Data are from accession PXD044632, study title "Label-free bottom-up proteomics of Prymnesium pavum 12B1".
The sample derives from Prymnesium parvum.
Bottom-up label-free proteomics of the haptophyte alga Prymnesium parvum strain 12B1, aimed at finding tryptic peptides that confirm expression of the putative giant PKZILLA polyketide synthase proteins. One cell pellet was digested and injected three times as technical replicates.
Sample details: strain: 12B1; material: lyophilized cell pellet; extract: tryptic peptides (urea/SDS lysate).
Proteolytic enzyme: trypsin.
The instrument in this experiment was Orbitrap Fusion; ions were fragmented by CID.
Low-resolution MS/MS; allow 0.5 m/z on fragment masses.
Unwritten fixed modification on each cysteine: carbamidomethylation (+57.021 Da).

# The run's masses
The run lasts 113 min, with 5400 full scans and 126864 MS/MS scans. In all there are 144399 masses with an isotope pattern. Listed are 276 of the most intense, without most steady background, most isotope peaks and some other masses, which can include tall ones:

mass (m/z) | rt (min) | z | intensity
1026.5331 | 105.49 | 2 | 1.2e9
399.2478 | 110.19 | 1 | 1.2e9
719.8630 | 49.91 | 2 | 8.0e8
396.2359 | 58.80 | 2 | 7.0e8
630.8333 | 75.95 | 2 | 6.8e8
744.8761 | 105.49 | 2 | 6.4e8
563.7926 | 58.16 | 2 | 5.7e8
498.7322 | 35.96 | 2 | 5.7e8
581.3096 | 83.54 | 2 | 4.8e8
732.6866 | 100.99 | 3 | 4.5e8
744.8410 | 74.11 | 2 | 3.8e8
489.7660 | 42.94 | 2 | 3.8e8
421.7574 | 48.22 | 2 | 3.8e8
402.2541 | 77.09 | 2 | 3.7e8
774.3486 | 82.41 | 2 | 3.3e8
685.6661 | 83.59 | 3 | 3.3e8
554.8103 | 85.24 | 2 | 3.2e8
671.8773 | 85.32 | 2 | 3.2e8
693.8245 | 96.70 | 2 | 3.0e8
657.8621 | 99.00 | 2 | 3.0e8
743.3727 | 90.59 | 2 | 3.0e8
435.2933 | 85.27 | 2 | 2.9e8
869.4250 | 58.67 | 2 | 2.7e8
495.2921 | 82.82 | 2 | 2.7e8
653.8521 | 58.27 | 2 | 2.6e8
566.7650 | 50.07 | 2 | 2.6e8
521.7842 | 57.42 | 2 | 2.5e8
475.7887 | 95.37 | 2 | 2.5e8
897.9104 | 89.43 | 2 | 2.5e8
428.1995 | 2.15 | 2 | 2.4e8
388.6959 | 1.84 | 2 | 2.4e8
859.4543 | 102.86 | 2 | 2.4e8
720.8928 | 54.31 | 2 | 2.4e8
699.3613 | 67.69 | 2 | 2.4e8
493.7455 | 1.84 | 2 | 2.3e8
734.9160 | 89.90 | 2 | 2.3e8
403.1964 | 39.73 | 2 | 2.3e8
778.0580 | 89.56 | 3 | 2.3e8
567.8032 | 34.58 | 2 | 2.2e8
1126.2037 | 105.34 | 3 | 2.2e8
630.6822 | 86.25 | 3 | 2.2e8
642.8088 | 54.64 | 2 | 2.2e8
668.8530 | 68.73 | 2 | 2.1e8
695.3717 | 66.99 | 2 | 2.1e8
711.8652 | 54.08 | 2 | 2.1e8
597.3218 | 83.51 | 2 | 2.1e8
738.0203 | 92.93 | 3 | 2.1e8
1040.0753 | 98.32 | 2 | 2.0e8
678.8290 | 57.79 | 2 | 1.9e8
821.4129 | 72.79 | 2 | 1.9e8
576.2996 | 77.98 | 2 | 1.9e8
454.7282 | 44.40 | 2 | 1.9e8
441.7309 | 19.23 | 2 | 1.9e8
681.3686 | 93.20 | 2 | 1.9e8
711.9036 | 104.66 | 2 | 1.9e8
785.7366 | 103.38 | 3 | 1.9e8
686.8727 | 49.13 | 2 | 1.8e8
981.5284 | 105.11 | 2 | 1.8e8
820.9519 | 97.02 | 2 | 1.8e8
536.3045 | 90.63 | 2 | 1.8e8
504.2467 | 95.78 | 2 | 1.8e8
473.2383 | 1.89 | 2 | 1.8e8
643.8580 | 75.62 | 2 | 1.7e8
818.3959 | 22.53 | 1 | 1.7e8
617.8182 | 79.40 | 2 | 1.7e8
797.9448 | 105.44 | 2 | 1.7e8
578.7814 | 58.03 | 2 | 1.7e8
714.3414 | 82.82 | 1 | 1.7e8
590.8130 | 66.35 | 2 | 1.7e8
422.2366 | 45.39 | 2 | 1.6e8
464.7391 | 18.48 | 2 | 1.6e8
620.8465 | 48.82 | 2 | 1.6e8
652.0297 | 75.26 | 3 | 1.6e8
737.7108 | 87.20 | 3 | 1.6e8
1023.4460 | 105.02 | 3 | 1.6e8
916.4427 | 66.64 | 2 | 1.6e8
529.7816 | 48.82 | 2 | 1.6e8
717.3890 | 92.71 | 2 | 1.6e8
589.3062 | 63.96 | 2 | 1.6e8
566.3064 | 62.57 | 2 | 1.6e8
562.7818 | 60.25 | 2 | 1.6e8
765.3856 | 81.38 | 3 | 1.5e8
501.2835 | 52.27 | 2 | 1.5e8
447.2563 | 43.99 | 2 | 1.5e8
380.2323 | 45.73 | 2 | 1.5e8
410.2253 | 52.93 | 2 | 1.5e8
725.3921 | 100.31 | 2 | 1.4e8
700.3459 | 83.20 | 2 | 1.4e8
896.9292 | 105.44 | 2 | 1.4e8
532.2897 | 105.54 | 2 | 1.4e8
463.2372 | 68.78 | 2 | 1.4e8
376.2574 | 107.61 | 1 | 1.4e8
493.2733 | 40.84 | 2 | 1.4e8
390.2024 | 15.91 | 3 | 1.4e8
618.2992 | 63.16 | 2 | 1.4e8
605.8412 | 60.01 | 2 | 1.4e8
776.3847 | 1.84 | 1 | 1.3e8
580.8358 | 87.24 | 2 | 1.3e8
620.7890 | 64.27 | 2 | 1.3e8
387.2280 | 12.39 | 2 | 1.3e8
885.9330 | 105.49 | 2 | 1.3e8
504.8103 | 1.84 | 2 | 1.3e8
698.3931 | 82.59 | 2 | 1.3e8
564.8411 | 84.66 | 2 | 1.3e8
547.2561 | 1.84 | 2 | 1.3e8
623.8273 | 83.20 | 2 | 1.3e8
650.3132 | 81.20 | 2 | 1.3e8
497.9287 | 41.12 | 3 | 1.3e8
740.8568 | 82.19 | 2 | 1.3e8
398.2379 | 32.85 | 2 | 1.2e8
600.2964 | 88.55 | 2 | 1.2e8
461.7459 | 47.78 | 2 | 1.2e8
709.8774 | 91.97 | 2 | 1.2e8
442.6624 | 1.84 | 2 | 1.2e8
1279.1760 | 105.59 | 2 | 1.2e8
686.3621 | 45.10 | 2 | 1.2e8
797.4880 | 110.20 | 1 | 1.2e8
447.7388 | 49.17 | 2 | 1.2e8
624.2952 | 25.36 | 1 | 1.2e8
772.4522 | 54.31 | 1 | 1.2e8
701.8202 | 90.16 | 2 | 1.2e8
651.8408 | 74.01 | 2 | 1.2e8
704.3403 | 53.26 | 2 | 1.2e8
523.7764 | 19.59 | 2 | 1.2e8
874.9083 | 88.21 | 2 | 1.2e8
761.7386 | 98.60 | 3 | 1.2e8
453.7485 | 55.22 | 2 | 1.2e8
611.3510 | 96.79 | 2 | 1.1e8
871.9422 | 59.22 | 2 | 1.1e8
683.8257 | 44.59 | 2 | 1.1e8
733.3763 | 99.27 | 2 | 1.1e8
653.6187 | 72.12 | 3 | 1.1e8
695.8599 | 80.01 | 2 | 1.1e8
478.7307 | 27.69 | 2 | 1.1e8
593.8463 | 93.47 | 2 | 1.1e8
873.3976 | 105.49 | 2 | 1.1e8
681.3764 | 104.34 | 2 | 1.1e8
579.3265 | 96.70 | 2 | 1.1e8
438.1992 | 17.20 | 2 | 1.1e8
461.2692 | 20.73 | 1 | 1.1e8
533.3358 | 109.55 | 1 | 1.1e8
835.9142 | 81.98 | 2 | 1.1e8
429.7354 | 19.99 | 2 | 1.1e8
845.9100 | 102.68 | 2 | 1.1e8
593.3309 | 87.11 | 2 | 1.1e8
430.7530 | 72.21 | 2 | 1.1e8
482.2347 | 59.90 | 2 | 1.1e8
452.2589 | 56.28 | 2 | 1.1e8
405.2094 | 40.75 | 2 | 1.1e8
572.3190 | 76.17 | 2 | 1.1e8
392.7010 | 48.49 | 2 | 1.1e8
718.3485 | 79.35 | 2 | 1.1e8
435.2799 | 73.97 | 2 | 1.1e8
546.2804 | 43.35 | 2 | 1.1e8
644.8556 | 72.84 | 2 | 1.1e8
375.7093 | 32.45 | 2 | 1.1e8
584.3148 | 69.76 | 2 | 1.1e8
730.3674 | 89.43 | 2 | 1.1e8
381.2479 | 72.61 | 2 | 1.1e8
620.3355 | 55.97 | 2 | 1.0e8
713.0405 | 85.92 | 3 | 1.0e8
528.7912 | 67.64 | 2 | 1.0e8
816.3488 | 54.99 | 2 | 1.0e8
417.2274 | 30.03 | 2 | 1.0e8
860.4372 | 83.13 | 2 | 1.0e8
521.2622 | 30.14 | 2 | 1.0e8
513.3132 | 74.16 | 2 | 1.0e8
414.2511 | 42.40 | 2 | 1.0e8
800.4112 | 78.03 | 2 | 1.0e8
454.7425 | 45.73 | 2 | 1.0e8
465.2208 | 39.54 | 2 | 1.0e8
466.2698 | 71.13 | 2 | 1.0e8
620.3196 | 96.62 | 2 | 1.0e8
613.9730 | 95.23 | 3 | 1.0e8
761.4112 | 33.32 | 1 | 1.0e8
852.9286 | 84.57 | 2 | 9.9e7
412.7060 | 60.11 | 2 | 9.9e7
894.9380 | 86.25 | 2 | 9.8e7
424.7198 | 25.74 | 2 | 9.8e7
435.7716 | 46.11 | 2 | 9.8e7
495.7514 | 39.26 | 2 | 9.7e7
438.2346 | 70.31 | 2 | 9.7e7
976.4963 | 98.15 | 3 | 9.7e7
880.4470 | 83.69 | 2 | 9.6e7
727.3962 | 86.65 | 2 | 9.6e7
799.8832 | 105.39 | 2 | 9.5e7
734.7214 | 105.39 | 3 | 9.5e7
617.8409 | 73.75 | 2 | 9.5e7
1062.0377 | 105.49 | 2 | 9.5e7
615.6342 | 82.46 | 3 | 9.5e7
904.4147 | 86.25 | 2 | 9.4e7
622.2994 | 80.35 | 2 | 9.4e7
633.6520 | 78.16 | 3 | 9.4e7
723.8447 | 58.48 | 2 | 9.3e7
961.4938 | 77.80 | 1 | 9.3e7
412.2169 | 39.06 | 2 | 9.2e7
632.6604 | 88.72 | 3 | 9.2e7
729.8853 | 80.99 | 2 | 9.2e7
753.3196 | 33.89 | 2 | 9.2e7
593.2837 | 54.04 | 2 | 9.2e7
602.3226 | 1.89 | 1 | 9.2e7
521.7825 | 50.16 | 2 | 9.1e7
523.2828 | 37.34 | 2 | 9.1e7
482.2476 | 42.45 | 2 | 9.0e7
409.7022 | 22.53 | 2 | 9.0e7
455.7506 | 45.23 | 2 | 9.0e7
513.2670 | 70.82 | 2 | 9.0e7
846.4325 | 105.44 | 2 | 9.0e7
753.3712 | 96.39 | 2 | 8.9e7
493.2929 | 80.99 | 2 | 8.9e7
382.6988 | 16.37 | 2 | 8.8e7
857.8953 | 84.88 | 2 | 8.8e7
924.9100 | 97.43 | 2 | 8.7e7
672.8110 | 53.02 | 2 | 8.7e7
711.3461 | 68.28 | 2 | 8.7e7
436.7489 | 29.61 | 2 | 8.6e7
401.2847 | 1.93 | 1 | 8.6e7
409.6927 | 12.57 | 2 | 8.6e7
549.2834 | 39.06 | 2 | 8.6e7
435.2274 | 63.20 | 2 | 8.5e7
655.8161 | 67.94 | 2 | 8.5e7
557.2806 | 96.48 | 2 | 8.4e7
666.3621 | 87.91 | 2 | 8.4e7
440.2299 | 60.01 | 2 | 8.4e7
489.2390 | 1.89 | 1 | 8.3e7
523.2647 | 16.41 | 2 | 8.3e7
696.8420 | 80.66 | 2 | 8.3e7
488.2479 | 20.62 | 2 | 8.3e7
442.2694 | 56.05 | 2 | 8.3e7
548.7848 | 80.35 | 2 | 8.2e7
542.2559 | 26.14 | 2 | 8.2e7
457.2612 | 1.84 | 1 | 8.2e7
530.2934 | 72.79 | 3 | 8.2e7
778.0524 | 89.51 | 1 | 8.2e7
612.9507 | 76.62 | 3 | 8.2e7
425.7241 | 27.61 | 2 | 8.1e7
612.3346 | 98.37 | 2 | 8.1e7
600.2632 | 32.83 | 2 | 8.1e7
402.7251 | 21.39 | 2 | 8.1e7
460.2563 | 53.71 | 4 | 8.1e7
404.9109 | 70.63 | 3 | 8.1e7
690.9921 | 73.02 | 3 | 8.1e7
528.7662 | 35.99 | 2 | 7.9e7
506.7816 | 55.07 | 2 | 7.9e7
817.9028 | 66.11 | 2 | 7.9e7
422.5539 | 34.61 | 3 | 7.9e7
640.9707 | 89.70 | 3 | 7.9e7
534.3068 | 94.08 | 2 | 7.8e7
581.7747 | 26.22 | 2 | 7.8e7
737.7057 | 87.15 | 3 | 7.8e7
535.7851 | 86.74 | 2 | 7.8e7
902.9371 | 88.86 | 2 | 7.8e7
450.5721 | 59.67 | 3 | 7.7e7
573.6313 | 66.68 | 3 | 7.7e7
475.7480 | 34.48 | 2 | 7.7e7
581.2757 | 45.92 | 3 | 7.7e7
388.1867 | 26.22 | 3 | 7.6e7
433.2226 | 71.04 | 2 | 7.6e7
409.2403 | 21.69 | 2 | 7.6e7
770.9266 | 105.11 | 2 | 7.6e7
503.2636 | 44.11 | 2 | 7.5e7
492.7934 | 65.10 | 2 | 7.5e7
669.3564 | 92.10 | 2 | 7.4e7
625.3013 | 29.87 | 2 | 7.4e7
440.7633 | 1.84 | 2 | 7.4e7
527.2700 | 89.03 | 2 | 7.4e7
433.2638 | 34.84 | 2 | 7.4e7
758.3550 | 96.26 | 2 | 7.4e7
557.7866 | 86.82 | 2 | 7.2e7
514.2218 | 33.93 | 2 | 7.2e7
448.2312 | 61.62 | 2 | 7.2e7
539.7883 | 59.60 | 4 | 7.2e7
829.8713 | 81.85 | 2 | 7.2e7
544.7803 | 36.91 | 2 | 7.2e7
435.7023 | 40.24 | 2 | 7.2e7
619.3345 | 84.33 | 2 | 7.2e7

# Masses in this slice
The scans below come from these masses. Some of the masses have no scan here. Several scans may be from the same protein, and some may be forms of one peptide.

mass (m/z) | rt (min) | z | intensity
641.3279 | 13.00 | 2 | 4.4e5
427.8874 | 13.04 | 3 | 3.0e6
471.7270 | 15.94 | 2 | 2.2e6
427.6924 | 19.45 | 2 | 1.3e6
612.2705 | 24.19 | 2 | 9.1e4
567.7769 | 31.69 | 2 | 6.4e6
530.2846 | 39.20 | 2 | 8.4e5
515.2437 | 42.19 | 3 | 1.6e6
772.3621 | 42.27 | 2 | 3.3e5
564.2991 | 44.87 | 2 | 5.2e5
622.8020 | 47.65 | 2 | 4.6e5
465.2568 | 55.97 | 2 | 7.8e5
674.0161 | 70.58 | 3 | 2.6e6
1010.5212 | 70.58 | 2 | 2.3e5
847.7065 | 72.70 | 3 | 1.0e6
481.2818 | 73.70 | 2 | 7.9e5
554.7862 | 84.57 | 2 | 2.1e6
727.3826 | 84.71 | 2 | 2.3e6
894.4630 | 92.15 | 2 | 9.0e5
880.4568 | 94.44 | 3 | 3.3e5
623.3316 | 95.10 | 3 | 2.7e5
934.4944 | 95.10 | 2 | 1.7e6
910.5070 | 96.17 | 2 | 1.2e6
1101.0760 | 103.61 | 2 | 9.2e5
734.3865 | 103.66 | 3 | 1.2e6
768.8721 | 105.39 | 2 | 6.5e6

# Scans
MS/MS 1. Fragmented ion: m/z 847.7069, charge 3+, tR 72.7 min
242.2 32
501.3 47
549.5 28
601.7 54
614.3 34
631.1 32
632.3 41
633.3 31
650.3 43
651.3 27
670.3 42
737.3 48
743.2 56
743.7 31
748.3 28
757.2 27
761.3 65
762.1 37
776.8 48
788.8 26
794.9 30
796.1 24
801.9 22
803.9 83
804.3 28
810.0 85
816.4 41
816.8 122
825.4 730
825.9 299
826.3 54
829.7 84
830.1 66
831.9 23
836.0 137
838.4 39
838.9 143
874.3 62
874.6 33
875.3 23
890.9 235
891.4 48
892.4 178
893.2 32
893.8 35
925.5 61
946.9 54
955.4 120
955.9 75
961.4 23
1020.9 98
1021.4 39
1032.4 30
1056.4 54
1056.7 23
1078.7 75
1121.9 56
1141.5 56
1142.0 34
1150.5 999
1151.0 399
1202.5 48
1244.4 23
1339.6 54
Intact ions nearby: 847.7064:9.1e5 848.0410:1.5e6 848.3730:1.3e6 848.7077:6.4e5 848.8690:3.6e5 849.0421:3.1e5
Candidate sequences:
1. IQGSDMEMPGRPADMSTSTATAMR (confidence 99%)
Protein: LOV domain-containing protein (AB1Y20_009768, A0AB34K2J2)
Annotation: 549.5 = y5 | 737.3 = y7 | 838.4 = y8 | 925.5 = y9 | 1056.4 = y10 | 1339.6 = y13 | 670.3 = y13^2+ | 776.8 = y15^2+ | 825.4 = y16^2+ | 890.9 = y17^2+ | 955.4 = y18^2+ | 1020.9 = y19^2+ | 1078.7 = y20^2+ | 1121.9 = y21^2+ | 1150.5 = y22^2+ | 810.0 = y23^3+ | 242.2 = b2 | 501.3 = b5 | 761.3 = b7 | 892.4 = b8 | 1202.5 = b11 | 614.3 = b6-H2O | 816.8 = y16-H2O^2+ or y16-NH3^2+

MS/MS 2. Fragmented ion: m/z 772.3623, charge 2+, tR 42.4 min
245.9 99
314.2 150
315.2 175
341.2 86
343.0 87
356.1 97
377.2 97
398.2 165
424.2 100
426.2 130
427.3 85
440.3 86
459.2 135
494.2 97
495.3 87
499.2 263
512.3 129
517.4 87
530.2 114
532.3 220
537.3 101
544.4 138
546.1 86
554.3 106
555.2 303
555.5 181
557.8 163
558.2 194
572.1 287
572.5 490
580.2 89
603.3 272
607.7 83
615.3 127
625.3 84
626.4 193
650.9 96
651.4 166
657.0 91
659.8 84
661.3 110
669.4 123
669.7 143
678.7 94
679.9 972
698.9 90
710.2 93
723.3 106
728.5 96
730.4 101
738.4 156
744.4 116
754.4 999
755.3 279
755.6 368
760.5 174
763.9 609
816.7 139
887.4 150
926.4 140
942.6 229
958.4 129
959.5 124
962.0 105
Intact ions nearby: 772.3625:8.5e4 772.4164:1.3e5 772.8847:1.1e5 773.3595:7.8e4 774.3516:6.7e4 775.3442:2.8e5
Candidate sequences:
1. NEADGVAAFHSAQAR (confidence 99%)
Protein: LOV domain-containing protein (AB1Y20_009768, A0AB34K2J2)
Annotation: 532.3 = y5 | 669.4 = y6 | 887.4 = y8 | 958.4 = y9 | 315.2 = b3 | 728.5 = b8 | 459.2 = a5 | 558.2 = a6 or y11^2+

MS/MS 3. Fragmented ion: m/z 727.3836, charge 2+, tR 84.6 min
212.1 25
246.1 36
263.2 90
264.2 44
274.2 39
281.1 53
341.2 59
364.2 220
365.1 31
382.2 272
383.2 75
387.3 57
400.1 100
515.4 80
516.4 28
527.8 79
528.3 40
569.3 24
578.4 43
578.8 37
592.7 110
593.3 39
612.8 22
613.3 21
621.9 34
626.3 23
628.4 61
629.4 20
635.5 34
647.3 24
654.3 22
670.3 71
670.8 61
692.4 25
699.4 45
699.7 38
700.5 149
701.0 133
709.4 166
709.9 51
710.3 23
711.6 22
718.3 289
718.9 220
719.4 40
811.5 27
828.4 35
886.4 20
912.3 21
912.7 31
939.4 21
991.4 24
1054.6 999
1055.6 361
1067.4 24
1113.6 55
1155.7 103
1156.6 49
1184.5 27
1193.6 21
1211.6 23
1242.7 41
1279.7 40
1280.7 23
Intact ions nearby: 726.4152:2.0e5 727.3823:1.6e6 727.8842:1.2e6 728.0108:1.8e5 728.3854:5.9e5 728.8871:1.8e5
Candidate sequences:
1. NPSTPEEALQLVR (confidence 99%)
Protein: LOV domain-containing protein (AB1Y20_009768, A0AB34K2J2)
Annotation: 274.2 = y2 | 387.3 = y3 | 515.4 = y4 | 628.4 = y5 | 699.4 = y6 | 828.4 = y7 | 1054.6 = y9 | 527.8 = y9^2+ | 1155.7 = y10 | 578.4 = y10^2+ | 1242.7 = y11 | 621.9 = y11^2+ | 212.1 = b2 | 400.1 = b4 | 626.3 = b6 | 939.4 = b9 | 1279.7 = b12 | 811.5 = y7-NH3 | 281.1 = b3-H2O | 382.2 = b4-H2O | 718.3 = p-H2O^2+ | 516.4 = y4 isotope | 629.4 = y5 isotope | 1055.6 = y9 isotope | 1156.6 = y10 isotope | 1280.7 = b12 isotope

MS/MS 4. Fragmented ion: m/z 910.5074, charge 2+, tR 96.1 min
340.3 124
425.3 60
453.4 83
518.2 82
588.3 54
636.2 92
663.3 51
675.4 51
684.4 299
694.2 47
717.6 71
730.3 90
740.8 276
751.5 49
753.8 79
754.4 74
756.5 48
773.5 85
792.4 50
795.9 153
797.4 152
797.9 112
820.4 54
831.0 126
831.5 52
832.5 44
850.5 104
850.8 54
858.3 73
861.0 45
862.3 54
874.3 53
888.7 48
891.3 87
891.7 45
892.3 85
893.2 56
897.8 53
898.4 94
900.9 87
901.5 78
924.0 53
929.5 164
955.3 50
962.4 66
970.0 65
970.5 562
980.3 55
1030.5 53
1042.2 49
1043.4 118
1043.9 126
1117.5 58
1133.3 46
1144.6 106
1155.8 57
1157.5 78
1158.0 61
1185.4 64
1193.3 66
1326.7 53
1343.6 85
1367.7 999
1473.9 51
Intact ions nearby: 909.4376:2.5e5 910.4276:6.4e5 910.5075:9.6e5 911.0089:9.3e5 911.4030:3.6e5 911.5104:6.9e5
Candidate sequences:
1. LLILPDGQPGVEQLAEK (confidence 99%)
Protein: LOV domain-containing protein (AB1Y20_009768, A0AB34K2J2)
Annotation: 588.3 = y5 | 970.5 = y9 | 636.2 = y12^2+ | 1367.7 = y13 | 684.4 = y13^2+ | 740.8 = y14^2+ | 797.4 = y15^2+ | 340.3 = b3 | 453.4 = b4 | 850.5 = b8 | 1473.9 = b14 | 929.5 = b9-H2O | 425.3 = a4 | 901.5 = p-H2O^2+

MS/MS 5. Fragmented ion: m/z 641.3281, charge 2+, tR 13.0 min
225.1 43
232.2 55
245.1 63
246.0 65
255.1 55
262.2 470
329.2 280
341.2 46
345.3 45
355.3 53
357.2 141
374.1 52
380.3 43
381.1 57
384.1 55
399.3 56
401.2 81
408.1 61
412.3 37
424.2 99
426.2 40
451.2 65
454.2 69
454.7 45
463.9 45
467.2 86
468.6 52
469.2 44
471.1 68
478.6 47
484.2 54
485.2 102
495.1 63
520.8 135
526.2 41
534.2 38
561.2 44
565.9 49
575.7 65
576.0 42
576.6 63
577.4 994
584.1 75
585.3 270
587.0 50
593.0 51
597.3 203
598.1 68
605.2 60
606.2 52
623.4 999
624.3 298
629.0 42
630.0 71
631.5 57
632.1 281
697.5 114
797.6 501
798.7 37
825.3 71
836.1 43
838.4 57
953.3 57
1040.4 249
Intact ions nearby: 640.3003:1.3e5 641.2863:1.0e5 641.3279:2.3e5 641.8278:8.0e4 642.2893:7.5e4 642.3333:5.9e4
Candidate sequences:
1. IQDQPDQKPGR (confidence 99%)
Protein: LOV domain-containing protein (AB1Y20_009768, A0AB34K2J2)
Annotation: 232.2 = y2 | 585.3 = y5 | 797.6 = y7 | 1040.4 = y9 | 520.8 = y9^2+ | 357.2 = b3 | 485.2 = b4 | 697.5 = b6 | 825.3 = b7 | 225.1 = b2-NH3 | 467.2 = b4-H2O | 329.2 = y3 or a3 | 632.1 = p-H2O^2+ | 798.7 = y7 isotope

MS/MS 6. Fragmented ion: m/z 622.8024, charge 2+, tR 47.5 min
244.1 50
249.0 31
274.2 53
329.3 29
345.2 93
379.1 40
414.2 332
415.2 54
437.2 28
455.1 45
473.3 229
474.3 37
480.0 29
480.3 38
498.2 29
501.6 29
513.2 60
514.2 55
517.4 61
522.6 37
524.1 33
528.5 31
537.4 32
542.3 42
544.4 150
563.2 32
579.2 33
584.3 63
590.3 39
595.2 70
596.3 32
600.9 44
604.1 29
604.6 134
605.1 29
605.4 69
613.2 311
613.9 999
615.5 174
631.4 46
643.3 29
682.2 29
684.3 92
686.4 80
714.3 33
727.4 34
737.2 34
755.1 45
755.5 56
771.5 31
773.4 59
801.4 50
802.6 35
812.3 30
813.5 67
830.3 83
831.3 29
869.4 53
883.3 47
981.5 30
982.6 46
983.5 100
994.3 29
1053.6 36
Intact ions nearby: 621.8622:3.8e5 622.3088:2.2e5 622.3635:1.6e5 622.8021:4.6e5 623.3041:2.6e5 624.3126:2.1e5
Candidate sequences:
1. QPDMSAAAGAAVR (confidence 99%)
Protein: LOV domain-containing protein (AB1Y20_009768, A0AB34K2J2)
Annotation: 274.2 = y2 | 345.2 = y3 | 473.3 = y5 | 544.4 = y6 | 615.5 = y7 | 686.4 = y8 | 773.4 = y9 | 542.3 = b5-NH3 | 684.3 = b7-NH3 | 812.3 = b9-NH3 | 883.3 = b10-NH3 | 801.4 = a9 | 613.9 = p-H2O^2+ | 474.3 = y5 isotope

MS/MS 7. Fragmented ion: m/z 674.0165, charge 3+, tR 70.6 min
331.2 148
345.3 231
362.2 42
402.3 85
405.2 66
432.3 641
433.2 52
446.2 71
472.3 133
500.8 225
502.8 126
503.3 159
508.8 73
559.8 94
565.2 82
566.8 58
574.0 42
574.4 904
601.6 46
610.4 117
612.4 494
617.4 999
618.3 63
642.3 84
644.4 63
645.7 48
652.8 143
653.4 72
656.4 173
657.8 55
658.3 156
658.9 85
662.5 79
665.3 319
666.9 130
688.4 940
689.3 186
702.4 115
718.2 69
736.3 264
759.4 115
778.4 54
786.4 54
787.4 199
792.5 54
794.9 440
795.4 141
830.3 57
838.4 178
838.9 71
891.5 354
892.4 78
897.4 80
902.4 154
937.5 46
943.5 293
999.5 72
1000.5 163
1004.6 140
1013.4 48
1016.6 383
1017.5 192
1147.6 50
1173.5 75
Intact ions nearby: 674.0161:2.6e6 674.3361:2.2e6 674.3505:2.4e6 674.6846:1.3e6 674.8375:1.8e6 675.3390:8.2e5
Candidate sequences:
1. LIANHENVLNDVANASPTK (confidence 99%)
Protein: LOV domain-containing protein (AB1Y20_009768, A0AB34K2J2)
Annotation: 345.3 = y3 | 432.3 = y4 | 503.3 = y5 | 688.4 = y7 | 787.4 = y8 | 902.4 = y9 | 1016.6 = y10 | 508.8 = y10^2+ | 565.2 = y11^2+ | 736.3 = y14^2+ | 897.4 = y17^2+ | 792.5 = b7 | 891.5 = b8 | 446.2 = b8^2+ | 1004.6 = b9 | 502.8 = b9^2+ | 559.8 = b10^2+ | 666.9 = b12^2+ | 702.4 = b13^2+ | 759.4 = b14^2+ | 794.9 = b15^2+ | 838.4 = b16^2+ | 937.5 = b18^2+ | 999.5 = y10-NH3 | 657.8 = b12-H2O^2+ | 617.4 = b11^2+ or y6 | 433.2 = y4 isotope | 689.3 = y7 isotope | 892.4 = b8 isotope | 1017.5 = y10 isotope

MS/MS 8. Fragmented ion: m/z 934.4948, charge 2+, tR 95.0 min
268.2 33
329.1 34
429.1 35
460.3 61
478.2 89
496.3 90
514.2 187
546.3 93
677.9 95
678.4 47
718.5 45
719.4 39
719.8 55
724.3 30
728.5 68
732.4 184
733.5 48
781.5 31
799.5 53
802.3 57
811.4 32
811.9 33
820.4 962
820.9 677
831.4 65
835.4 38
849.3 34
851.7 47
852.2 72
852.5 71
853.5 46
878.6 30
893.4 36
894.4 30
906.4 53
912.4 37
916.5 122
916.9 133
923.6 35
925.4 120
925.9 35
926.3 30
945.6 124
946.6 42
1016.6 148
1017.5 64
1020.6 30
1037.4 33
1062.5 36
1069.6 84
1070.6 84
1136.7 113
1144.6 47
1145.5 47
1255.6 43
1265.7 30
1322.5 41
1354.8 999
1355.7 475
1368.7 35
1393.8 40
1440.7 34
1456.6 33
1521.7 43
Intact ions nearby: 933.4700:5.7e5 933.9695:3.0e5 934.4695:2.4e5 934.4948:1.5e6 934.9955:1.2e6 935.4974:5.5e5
Candidate sequences:
1. LDPSTPLQANVWAQTVK (confidence 99%)
Protein: LOV domain-containing protein (AB1Y20_009768, A0AB34K2J2)
Annotation: 546.3 = y5 | 732.4 = y6 | 831.4 = y7 | 945.6 = y8 | 1016.6 = y9 | 1144.6 = y10 | 1354.8 = y12 | 677.9 = y12^2+ | 728.5 = y13^2+ | 820.4 = y15^2+ | 514.2 = b5 | 724.3 = b7 | 852.5 = b8 | 923.6 = b9 | 1037.4 = b10 | 1136.7 = b11 | 1393.8 = b13 | 1521.7 = b14 | 496.3 = b5-H2O | 835.4 = b8-NH3 | 906.4 = b9-NH3 | 1020.6 = b10-NH3 | 925.4 = p-H2O^2+ | 733.5 = y6 isotope | 853.5 = b8 isotope | 946.6 = y8 isotope | 1017.5 = y9 isotope | 1355.7 = y12 isotope

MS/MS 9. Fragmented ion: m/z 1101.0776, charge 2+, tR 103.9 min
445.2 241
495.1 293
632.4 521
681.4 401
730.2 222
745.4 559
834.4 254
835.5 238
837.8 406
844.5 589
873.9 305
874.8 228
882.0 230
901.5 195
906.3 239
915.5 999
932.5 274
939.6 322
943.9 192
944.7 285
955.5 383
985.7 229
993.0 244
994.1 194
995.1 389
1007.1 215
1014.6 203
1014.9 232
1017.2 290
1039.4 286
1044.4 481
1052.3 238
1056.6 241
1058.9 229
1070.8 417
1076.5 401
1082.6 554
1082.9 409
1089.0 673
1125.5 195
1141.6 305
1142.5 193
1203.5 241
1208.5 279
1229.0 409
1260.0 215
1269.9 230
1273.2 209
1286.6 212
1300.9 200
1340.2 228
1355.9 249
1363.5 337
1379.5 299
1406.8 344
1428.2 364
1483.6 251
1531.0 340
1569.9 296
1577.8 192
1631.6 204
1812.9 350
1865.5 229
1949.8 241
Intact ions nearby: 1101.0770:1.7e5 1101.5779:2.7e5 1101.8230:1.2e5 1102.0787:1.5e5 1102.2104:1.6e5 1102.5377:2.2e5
Candidate sequences:
1. FLQGPQTEAQSVAVIQDTLR (confidence 90%)
Protein: LOV domain-containing protein (AB1Y20_009768, A0AB34K2J2)
Annotation: 632.4 = y5 | 745.4 = y6 | 844.5 = y7 | 915.5 = y8 | 1014.6 = y9 | 1300.9 = y12 | 1531.0 = y14 | 1812.9 = y17 | 901.5 = b8 | 1286.6 = b12 | 1569.9 = b15 | 955.5 = b9-NH3 | 1082.6 = b10-H2O

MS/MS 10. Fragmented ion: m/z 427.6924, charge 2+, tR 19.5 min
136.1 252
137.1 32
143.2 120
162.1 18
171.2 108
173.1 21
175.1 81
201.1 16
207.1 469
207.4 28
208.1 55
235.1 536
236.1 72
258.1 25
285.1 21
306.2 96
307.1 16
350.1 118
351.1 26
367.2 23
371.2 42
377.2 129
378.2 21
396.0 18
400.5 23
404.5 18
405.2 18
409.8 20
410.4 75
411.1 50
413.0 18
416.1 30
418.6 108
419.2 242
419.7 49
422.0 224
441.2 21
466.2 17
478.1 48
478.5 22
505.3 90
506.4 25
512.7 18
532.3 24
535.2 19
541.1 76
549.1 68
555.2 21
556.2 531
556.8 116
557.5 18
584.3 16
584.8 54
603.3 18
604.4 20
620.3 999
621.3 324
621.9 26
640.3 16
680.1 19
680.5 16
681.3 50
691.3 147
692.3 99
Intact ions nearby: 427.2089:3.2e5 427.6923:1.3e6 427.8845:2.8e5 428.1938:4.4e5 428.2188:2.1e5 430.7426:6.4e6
Candidate sequences:
1. YADQAMR (confidence 99%)
Protein: LOV domain-containing protein (AB1Y20_009768, A0AB34K2J2)
Annotation: 175.1 = y1 | 306.2 = y2 | 377.2 = y3 | 505.3 = y4 | 620.3 = y5 | 691.3 = y6 | 235.1 = b2 | 350.1 = b3 | 478.1 = b4 | 549.1 = b5 | 532.3 = b5-NH3 | 207.1 = a2 | 418.6 = p-H2O^2+ | 351.1 = b3 isotope | 378.2 = y3 isotope | 506.4 = y4 isotope | 621.3 = y5 isotope

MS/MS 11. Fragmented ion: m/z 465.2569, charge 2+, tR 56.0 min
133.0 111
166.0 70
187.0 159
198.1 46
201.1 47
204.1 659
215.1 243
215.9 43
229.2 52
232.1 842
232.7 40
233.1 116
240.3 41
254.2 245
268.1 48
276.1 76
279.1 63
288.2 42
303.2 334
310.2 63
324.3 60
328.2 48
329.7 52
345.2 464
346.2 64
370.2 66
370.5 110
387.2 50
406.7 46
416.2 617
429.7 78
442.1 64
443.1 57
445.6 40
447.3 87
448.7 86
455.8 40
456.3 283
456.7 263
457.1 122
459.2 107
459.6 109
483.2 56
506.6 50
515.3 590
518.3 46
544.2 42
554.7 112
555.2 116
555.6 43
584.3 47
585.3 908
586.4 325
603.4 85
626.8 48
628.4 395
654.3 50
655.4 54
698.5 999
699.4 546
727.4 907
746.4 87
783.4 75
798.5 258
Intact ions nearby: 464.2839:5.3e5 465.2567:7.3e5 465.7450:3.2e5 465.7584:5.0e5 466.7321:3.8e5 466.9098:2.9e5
Candidate sequences:
1. ACLPLVEK (confidence 99%)
Protein: LOV domain-containing protein (AB1Y20_009768, A0AB34K2J2)
Annotation: 276.1 = y2 | 585.3 = y5 | 698.5 = y6 | 429.7 = y7^2+ | 232.1 = b2 | 345.2 = b3 | 555.2 = b5 | 654.3 = b6 | 783.4 = b7 | 215.1 = b2-NH3 | 204.1 = a2 | 456.3 = p-H2O^2+ | 586.4 = y5 isotope | 699.4 = y6 isotope

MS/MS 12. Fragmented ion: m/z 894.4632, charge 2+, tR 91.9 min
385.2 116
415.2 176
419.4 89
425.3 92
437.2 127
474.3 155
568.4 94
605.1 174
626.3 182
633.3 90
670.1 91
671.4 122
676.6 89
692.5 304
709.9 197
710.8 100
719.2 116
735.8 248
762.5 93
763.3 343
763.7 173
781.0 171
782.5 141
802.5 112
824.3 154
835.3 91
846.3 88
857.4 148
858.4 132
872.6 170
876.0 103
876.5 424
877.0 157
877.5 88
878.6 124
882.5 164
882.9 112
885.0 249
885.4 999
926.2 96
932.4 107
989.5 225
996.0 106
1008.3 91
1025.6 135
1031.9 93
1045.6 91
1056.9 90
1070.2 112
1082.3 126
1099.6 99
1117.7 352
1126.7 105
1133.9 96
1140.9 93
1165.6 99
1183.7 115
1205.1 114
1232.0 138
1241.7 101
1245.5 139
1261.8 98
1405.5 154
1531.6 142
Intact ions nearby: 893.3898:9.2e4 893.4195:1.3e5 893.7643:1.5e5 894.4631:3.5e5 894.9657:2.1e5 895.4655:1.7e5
Candidate sequences:
1. QQGASAQQLLASDVFPK (confidence 99%)
Protein: LOV domain-containing protein (AB1Y20_009768, A0AB34K2J2)
Annotation: 605.1 = y5 | 692.5 = y6 | 763.3 = y7 | 876.5 = y8 | 989.5 = y9 | 1117.7 = y10 | 1245.5 = y11 | 1531.6 = y15 | 385.2 = b4 | 671.4 = b7 | 1025.6 = b10 | 1183.7 = b12 | 1099.6 = y10-H2O | 1165.6 = b12-H2O | 885.4 = p-H2O^2+

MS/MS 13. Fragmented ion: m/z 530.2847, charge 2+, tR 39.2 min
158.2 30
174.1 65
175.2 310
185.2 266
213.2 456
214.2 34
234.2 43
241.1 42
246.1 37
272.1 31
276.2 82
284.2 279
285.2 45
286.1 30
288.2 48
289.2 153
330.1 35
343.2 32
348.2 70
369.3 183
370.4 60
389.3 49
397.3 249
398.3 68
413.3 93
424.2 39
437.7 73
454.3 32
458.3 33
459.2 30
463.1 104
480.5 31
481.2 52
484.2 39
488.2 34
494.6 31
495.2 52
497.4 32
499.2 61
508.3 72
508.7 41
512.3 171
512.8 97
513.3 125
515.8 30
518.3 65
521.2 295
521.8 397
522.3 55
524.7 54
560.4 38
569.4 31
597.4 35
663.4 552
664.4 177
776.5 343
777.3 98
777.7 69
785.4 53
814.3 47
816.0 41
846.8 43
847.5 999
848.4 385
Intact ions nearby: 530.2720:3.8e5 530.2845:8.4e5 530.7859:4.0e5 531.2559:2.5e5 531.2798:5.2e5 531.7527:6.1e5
Candidate sequences:
1. VLAIEADNSK (confidence 99%)
Protein: Activator of Hsp90 ATPase AHSA1-like N-terminal domain-containing protein (AB1Y20_018611, A0AB34JRX4)
Annotation: 234.2 = y2 | 348.2 = y3 | 463.1 = y4 | 663.4 = y6 | 776.5 = y7 | 847.5 = y8 | 213.2 = b2 | 284.2 = b3 | 397.3 = b4 | 597.4 = b6 | 508.3 = b5-H2O | 185.2 = a2 | 369.3 = a4 | 569.4 = a6 | 521.8 = p-H2O^2+ | 398.3 = b4 isotope | 664.4 = y6 isotope | 777.3 = y7 isotope | 848.4 = y8 isotope

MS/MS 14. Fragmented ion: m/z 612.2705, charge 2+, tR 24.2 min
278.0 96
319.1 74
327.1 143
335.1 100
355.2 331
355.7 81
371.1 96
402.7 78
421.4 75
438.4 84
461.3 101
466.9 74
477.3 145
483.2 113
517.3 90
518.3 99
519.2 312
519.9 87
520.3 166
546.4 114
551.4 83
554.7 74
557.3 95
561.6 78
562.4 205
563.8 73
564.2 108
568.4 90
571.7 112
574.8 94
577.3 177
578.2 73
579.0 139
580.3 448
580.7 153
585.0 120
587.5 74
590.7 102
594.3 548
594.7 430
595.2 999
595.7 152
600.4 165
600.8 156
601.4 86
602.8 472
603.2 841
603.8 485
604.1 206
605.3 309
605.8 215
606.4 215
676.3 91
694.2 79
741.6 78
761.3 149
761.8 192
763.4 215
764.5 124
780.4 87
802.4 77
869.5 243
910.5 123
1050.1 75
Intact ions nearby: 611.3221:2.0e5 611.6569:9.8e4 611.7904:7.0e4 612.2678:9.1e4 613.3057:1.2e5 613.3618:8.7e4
Candidate sequences:
1. TPDM[+15.9949]SAGAGAAMK (confidence 99%)
Protein: LOV domain-containing protein (AB1Y20_009768, A0AB34K2J2)
Annotation: 278.0 = y2 | 477.3 = y5 | 605.3 = y7 | 763.4 = y9 | 910.5 = y10 | 461.3 = b4 | 676.3 = y8 or b7 | 603.2 = p-H2O^2+ | 764.5 = y9 isotope

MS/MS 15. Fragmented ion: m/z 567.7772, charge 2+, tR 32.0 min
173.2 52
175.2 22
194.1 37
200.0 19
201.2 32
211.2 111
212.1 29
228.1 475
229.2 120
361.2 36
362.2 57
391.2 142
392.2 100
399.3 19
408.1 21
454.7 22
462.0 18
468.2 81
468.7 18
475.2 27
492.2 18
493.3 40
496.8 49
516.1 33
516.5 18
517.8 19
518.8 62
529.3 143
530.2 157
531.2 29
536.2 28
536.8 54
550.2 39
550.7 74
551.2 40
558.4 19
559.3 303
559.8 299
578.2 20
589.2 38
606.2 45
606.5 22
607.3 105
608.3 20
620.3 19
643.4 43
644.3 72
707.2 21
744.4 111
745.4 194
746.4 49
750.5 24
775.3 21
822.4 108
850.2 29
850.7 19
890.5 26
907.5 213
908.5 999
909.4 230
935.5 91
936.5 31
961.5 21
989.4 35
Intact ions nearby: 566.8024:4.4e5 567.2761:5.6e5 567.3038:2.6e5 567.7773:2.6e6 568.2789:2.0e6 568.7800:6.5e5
Candidate sequences:
1. VQYTNPAGER (confidence 99%)
Protein: LOV domain-containing protein (AB1Y20_009768, A0AB34K2J2)
Annotation: 175.2 = y1 | 361.2 = y3 | 529.3 = y5 | 643.4 = y6 | 744.4 = y7 | 907.5 = y8 | 228.1 = b2 | 391.2 = b3 | 606.2 = b5 | 890.5 = y8-NH3 | 211.2 = b2-NH3 | 475.2 = b4-NH3 | 589.2 = b5-NH3

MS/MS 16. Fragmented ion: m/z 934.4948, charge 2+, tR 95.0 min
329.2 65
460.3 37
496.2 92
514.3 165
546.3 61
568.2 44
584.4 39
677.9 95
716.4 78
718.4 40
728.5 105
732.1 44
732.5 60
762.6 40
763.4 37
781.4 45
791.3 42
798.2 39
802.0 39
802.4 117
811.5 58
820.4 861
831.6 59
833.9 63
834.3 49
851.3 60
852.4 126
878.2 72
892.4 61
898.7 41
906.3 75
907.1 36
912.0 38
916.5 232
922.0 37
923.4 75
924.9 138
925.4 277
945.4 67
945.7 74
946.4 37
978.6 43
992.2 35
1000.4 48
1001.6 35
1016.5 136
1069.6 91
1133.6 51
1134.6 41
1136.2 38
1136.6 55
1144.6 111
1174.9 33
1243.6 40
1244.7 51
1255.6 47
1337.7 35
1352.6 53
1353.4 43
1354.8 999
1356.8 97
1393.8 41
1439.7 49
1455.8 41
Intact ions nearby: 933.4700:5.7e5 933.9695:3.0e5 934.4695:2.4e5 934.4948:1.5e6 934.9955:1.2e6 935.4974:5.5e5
Same precursor as scan 8 and at about the same time. Recurring here: scan 8's y6, y7, y9, y10, y12, y12^2+, y13^2+ and y15^2+.
Candidate sequences:
1. LDPSTPLQANVWAQTVK (confidence 99%)
Protein: LOV domain-containing protein (AB1Y20_009768, A0AB34K2J2)
Annotation: 546.3 = y5 | 732.5 = y6 | 831.6 = y7 | 1016.5 = y9 | 1144.6 = y10 | 1354.8 = y12 | 677.9 = y12^2+ | 1455.8 = y13 | 728.5 = y13^2+ | 820.4 = y15^2+ | 514.3 = b5 | 852.4 = b8 | 923.4 = b9 | 1136.6 = b11 | 1393.8 = b13 | 329.2 = y3-H2O | 1337.7 = y12-NH3 | 496.2 = b5-H2O | 925.4 = p-H2O^2+

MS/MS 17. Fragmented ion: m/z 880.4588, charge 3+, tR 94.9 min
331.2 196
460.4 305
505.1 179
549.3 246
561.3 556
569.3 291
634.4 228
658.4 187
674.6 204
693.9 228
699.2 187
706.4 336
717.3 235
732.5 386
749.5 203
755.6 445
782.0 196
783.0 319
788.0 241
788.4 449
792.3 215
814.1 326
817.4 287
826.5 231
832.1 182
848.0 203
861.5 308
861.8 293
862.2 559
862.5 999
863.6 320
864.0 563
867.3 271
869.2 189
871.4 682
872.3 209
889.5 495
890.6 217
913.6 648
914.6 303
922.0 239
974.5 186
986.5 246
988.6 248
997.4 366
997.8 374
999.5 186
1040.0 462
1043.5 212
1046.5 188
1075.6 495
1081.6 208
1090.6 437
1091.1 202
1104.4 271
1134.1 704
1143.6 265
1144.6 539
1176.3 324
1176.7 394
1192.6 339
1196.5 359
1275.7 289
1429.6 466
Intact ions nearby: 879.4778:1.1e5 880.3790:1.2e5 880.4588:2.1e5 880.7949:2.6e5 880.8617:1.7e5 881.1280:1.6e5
Candidate sequences:
1. VRPADFVQPADGPITSVTNLTSTPR (confidence 99%)
Protein: Proteasome inhibitor PI31 subunit (AB1Y20_002696, A0AB34JB47)
Annotation: 460.4 = y4 | 561.3 = y5 | 674.6 = y6 | 788.4 = y7 | 889.5 = y8 | 988.6 = y9 | 1075.6 = y10 | 1176.7 = y11 | 693.9 = y13^2+ | 864.0 = y17^2+ | 1144.6 = y22^2+ | 1192.6 = y23^2+ | 913.6 = b8 | 1081.6 = b10 | 1196.5 = b11 | 732.5 = b14^2+ | 783.0 = b15^2+ | 826.5 = b16^2+ | 1040.0 = b20^2+ | 1090.6 = b21^2+ | 1134.1 = b22^2+ | 817.4 = b16-H2O^2+ | 974.5 = b19-H2O^2+ | 658.4 = a6 | 867.3 = b17-H2O^2+ or b17-NH3^2+ | 890.6 = y8 isotope | 914.6 = b8 isotope

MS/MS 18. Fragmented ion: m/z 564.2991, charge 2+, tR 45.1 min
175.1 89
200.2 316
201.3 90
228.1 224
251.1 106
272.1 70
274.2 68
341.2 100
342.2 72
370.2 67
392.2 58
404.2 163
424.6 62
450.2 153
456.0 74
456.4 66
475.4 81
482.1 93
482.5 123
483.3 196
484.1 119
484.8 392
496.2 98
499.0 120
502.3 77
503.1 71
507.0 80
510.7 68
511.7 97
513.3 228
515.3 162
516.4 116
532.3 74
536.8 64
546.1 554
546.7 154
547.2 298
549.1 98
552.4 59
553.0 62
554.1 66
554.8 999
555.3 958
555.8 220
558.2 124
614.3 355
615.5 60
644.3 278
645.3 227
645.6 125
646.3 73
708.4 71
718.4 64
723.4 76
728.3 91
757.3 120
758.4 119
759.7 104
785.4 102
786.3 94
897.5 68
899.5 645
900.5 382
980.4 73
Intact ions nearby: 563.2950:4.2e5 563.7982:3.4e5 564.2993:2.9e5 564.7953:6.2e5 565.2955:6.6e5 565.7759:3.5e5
Candidate sequences:
1. NINGNPLTQR selected as M+1 (confidence 99%)
Protein: LOV domain-containing protein (AB1Y20_009768, A0AB34K2J2)
Annotation: 175.1 = y1 | 404.2 = y3 | 614.3 = y5 | 728.3 = y6 | 785.4 = y7 | 899.5 = y8 | 450.2 = y8^2+ | 507.0 = y9^2+ | 228.1 = b2 | 342.2 = b3 | 513.3 = b5 | 723.4 = b7 | 496.2 = b5-NH3 | 200.2 = a2 | 554.8 = p-H2O^2+ | 615.5 = y5 isotope | 900.5 = y8 isotope

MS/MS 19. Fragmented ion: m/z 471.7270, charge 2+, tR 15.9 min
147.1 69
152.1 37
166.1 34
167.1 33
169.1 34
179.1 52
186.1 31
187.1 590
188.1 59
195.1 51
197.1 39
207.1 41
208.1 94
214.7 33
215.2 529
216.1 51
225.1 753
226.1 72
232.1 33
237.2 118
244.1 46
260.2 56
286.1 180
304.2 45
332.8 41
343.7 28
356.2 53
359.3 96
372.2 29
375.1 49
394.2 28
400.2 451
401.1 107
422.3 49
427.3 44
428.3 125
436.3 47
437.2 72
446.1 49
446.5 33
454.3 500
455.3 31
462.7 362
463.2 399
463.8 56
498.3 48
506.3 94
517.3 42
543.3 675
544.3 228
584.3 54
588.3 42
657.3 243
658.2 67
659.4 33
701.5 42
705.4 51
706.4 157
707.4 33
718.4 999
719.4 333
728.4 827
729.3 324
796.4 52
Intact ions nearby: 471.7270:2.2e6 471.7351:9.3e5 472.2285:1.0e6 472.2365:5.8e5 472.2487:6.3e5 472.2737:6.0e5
Candidate sequences:
1. DVANPSPDK (confidence 99%)
Protein: LOV domain-containing protein (AB1Y20_009768, A0AB34K2J2)
Annotation: 147.1 = y1 | 359.3 = y3 | 446.1 = y4 | 543.3 = y5 | 657.3 = y6 | 728.4 = y7 | 215.2 = b2 | 286.1 = b3 | 400.2 = b4 | 584.3 = b6 | 796.4 = b8 | 197.1 = b2-H2O | 187.1 = a2 | 372.2 = a4 | 462.7 = p-H2O^2+ | 401.1 = b4 isotope | 544.3 = y5 isotope | 658.2 = y6 isotope | 729.3 = y7 isotope

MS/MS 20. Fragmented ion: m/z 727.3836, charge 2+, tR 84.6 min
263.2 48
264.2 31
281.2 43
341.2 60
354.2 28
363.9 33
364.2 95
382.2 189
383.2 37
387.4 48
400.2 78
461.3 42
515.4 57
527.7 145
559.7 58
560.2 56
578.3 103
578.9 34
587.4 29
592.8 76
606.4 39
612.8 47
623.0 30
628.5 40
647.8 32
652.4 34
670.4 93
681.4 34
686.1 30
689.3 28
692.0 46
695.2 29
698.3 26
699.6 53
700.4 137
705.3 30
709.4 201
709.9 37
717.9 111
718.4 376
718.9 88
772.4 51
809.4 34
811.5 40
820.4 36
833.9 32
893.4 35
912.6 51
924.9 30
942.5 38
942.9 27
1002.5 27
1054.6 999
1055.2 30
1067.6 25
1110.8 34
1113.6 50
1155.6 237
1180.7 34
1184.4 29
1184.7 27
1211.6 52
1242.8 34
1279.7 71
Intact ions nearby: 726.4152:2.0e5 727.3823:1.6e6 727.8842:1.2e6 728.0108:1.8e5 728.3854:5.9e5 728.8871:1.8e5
Same precursor as scan 3 and at about the same time. Shared peaks include that scan's y4, y5, y6, y9, y9^2+, y10, y10^2+ and y11.
Candidate sequences:
1. NPSTPEEALQLVR (confidence 99%)
Protein: LOV domain-containing protein (AB1Y20_009768, A0AB34K2J2)
Annotation: 387.4 = y3 | 515.4 = y4 | 628.5 = y5 | 699.6 = y6 | 1054.6 = y9 | 527.7 = y9^2+ | 1155.6 = y10 | 578.3 = y10^2+ | 1242.8 = y11 | 670.4 = y12^2+ | 400.2 = b4 | 1067.6 = b10 | 1180.7 = b11 | 1279.7 = b12 | 681.4 = y6-H2O | 811.5 = y7-NH3 | 281.2 = b3-H2O | 382.2 = b4-H2O | 809.4 = b8-NH3 | 718.4 = p-H2O^2+

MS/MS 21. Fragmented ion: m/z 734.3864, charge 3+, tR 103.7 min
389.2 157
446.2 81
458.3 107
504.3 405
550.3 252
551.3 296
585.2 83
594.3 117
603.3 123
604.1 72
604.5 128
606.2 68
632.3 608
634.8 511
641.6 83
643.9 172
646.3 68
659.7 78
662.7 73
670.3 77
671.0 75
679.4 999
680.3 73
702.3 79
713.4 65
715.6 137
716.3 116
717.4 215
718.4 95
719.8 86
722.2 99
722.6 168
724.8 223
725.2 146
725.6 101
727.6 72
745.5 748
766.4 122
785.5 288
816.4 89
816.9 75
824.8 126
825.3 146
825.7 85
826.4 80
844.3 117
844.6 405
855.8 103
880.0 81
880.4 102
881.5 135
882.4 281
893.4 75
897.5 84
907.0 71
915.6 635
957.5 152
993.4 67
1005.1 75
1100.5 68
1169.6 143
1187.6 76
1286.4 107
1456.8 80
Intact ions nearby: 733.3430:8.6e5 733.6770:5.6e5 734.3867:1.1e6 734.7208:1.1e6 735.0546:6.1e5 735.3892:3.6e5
Same neutral mass as scan 9, at another charge and at about the same time. Shared peaks include scan 9's y5, y6, y7 and y8.
Candidate sequences:
1. FLQGPQTEAQSVAVIQDTLR (confidence 99%)
Protein: LOV domain-containing protein (AB1Y20_009768, A0AB34K2J2)
Annotation: 504.3 = y4 | 632.3 = y5 | 745.5 = y6 | 844.6 = y7 | 915.6 = y8 | 458.3 = y8^2+ | 715.6 = y13^2+ | 766.4 = y14^2+ | 446.2 = b4 | 1100.5 = b10 | 1187.6 = b11 | 594.3 = b11^2+ | 643.9 = b12^2+ | 679.4 = b13^2+ | 1456.8 = b14 | 785.5 = b15^2+ | 957.5 = b18^2+ | 1169.6 = b11-H2O | 634.8 = b12-H2O^2+ | 670.3 = b13-H2O^2+ | 1005.1 = b19-H2O^2+ | 389.2 = y3 or b3

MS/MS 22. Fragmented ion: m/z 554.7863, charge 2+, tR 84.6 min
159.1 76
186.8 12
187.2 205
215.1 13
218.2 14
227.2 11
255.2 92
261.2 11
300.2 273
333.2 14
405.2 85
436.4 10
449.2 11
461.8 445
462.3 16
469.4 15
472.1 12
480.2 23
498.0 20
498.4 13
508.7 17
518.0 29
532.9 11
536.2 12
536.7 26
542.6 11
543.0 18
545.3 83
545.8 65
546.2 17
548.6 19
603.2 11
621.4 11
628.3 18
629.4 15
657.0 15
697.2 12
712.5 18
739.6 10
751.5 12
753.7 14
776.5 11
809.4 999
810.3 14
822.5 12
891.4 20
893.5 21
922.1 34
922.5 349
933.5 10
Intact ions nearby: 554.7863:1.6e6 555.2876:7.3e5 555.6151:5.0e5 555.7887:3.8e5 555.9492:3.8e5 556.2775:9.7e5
Candidate sequences:
1. SVLPTMFDAK (confidence 99%)
Protein: LOV domain-containing protein (AB1Y20_009768, A0AB34K2J2)
Annotation: 809.4 = y7 | 405.2 = y7^2+ | 922.5 = y8 | 461.8 = y8^2+ | 187.2 = b2 | 300.2 = b3 | 159.1 = a2 | 545.8 = p-H2O^2+ | 810.3 = y7 isotope

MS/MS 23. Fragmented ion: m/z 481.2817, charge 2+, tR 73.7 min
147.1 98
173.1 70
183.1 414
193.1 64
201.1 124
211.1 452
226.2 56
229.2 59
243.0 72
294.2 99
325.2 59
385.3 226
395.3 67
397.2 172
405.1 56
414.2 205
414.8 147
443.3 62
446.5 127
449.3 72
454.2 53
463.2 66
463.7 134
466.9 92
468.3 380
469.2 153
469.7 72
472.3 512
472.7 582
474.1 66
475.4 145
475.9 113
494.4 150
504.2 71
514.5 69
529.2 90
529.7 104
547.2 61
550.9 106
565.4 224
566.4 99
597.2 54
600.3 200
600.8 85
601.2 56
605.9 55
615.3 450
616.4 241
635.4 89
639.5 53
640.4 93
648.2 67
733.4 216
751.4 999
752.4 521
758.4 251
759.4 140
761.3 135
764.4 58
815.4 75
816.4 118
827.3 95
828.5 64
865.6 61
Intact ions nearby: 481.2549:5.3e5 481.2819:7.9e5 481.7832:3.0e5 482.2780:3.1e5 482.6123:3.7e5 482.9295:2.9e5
Candidate sequences:
1. PLWAPLHK (confidence 90%)
Protein: LOV domain-containing protein (AB1Y20_009768, A0AB34K2J2)
Annotation: 147.1 = y1 | 494.4 = y4 | 751.4 = y6 | 211.1 = b2 | 468.3 = b4 | 815.4 = b7 | 733.4 = y6-H2O | 193.1 = b2-H2O | 547.2 = b5-H2O | 183.1 = a2 | 397.2 = b3 or y3 | 565.4 = y5 or b5 | 472.7 = p-H2O^2+ | 469.2 = b4 isotope | 752.4 = y6 isotope

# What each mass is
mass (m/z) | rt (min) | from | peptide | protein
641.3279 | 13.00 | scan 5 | IQDQPDQKPGR | LOV domain-containing protein (A0AB34K2J2)
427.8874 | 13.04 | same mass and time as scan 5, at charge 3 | IQDQPDQKPGR | LOV domain-containing protein (A0AB34K2J2)
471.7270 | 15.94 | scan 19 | DVANPSPDK | LOV domain-containing protein (A0AB34K2J2)
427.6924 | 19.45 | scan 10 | YADQAMR | LOV domain-containing protein (A0AB34K2J2)
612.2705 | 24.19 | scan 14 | TPDM[+15.9949]SAGAGAAMK | LOV domain-containing protein (A0AB34K2J2)
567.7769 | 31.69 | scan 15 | VQYTNPAGER | LOV domain-containing protein (A0AB34K2J2)
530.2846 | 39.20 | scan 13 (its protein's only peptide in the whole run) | VLAIEADNSK | Activator of Hsp90 ATPase AHSA1-like N-terminal domain-containing protein (A0AB34JRX4) (rests on one peptide)
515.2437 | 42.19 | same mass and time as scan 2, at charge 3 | NEADGVAAFHSAQAR | LOV domain-containing protein (A0AB34K2J2)
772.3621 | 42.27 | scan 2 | NEADGVAAFHSAQAR | LOV domain-containing protein (A0AB34K2J2)
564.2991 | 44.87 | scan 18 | NINGNPLTQR selected as M+1 | LOV domain-containing protein (A0AB34K2J2)
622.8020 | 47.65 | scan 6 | QPDMSAAAGAAVR | LOV domain-containing protein (A0AB34K2J2)
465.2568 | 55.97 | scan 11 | ACLPLVEK | LOV domain-containing protein (A0AB34K2J2)
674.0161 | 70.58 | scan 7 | LIANHENVLNDVANASPTK | LOV domain-containing protein (A0AB34K2J2)
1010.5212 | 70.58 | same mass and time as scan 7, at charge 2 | LIANHENVLNDVANASPTK | LOV domain-containing protein (A0AB34K2J2)
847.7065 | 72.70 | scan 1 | IQGSDMEMPGRPADMSTSTATAMR | LOV domain-containing protein (A0AB34K2J2)
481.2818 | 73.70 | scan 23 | PLWAPLHK | LOV domain-containing protein (A0AB34K2J2)
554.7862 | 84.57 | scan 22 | SVLPTMFDAK | LOV domain-containing protein (A0AB34K2J2)
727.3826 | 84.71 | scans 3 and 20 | NPSTPEEALQLVR | LOV domain-containing protein (A0AB34K2J2)
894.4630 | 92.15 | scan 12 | QQGASAQQLLASDVFPK | LOV domain-containing protein (A0AB34K2J2)
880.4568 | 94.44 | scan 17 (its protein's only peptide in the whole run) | VRPADFVQPADGPITSVTNLTSTPR | Proteasome inhibitor PI31 subunit (A0AB34JB47) (rests on one peptide)
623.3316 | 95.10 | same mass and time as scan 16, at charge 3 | LDPSTPLQANVWAQTVK | LOV domain-containing protein (A0AB34K2J2)
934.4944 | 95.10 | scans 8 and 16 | LDPSTPLQANVWAQTVK | LOV domain-containing protein (A0AB34K2J2)
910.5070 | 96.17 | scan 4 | LLILPDGQPGVEQLAEK | LOV domain-containing protein (A0AB34K2J2)
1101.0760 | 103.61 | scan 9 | FLQGPQTEAQSVAVIQDTLR | LOV domain-containing protein (A0AB34K2J2)
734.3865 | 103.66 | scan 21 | FLQGPQTEAQSVAVIQDTLR | LOV domain-containing protein (A0AB34K2J2)
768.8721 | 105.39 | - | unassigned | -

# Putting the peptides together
- Scans 1, 2, 3, 4, 5, 6, 7, 8, 9, 10, 11, 12, 14, 15, 16, 18, 19, 20, 21, 22 and 23: 18 peptides of LOV domain-containing protein (AB1Y20_009768, A0AB34K2J2). These scans cover residues 50-59, 154-163, 265-294, 300-307, 388-407, 560-567, 619-628, 651-667, 690-713, 843-866, 981-997, 1054-1068, 1075-1093, 1115-1121, 1239-1247 and 1328-1340 of its 3658 residues.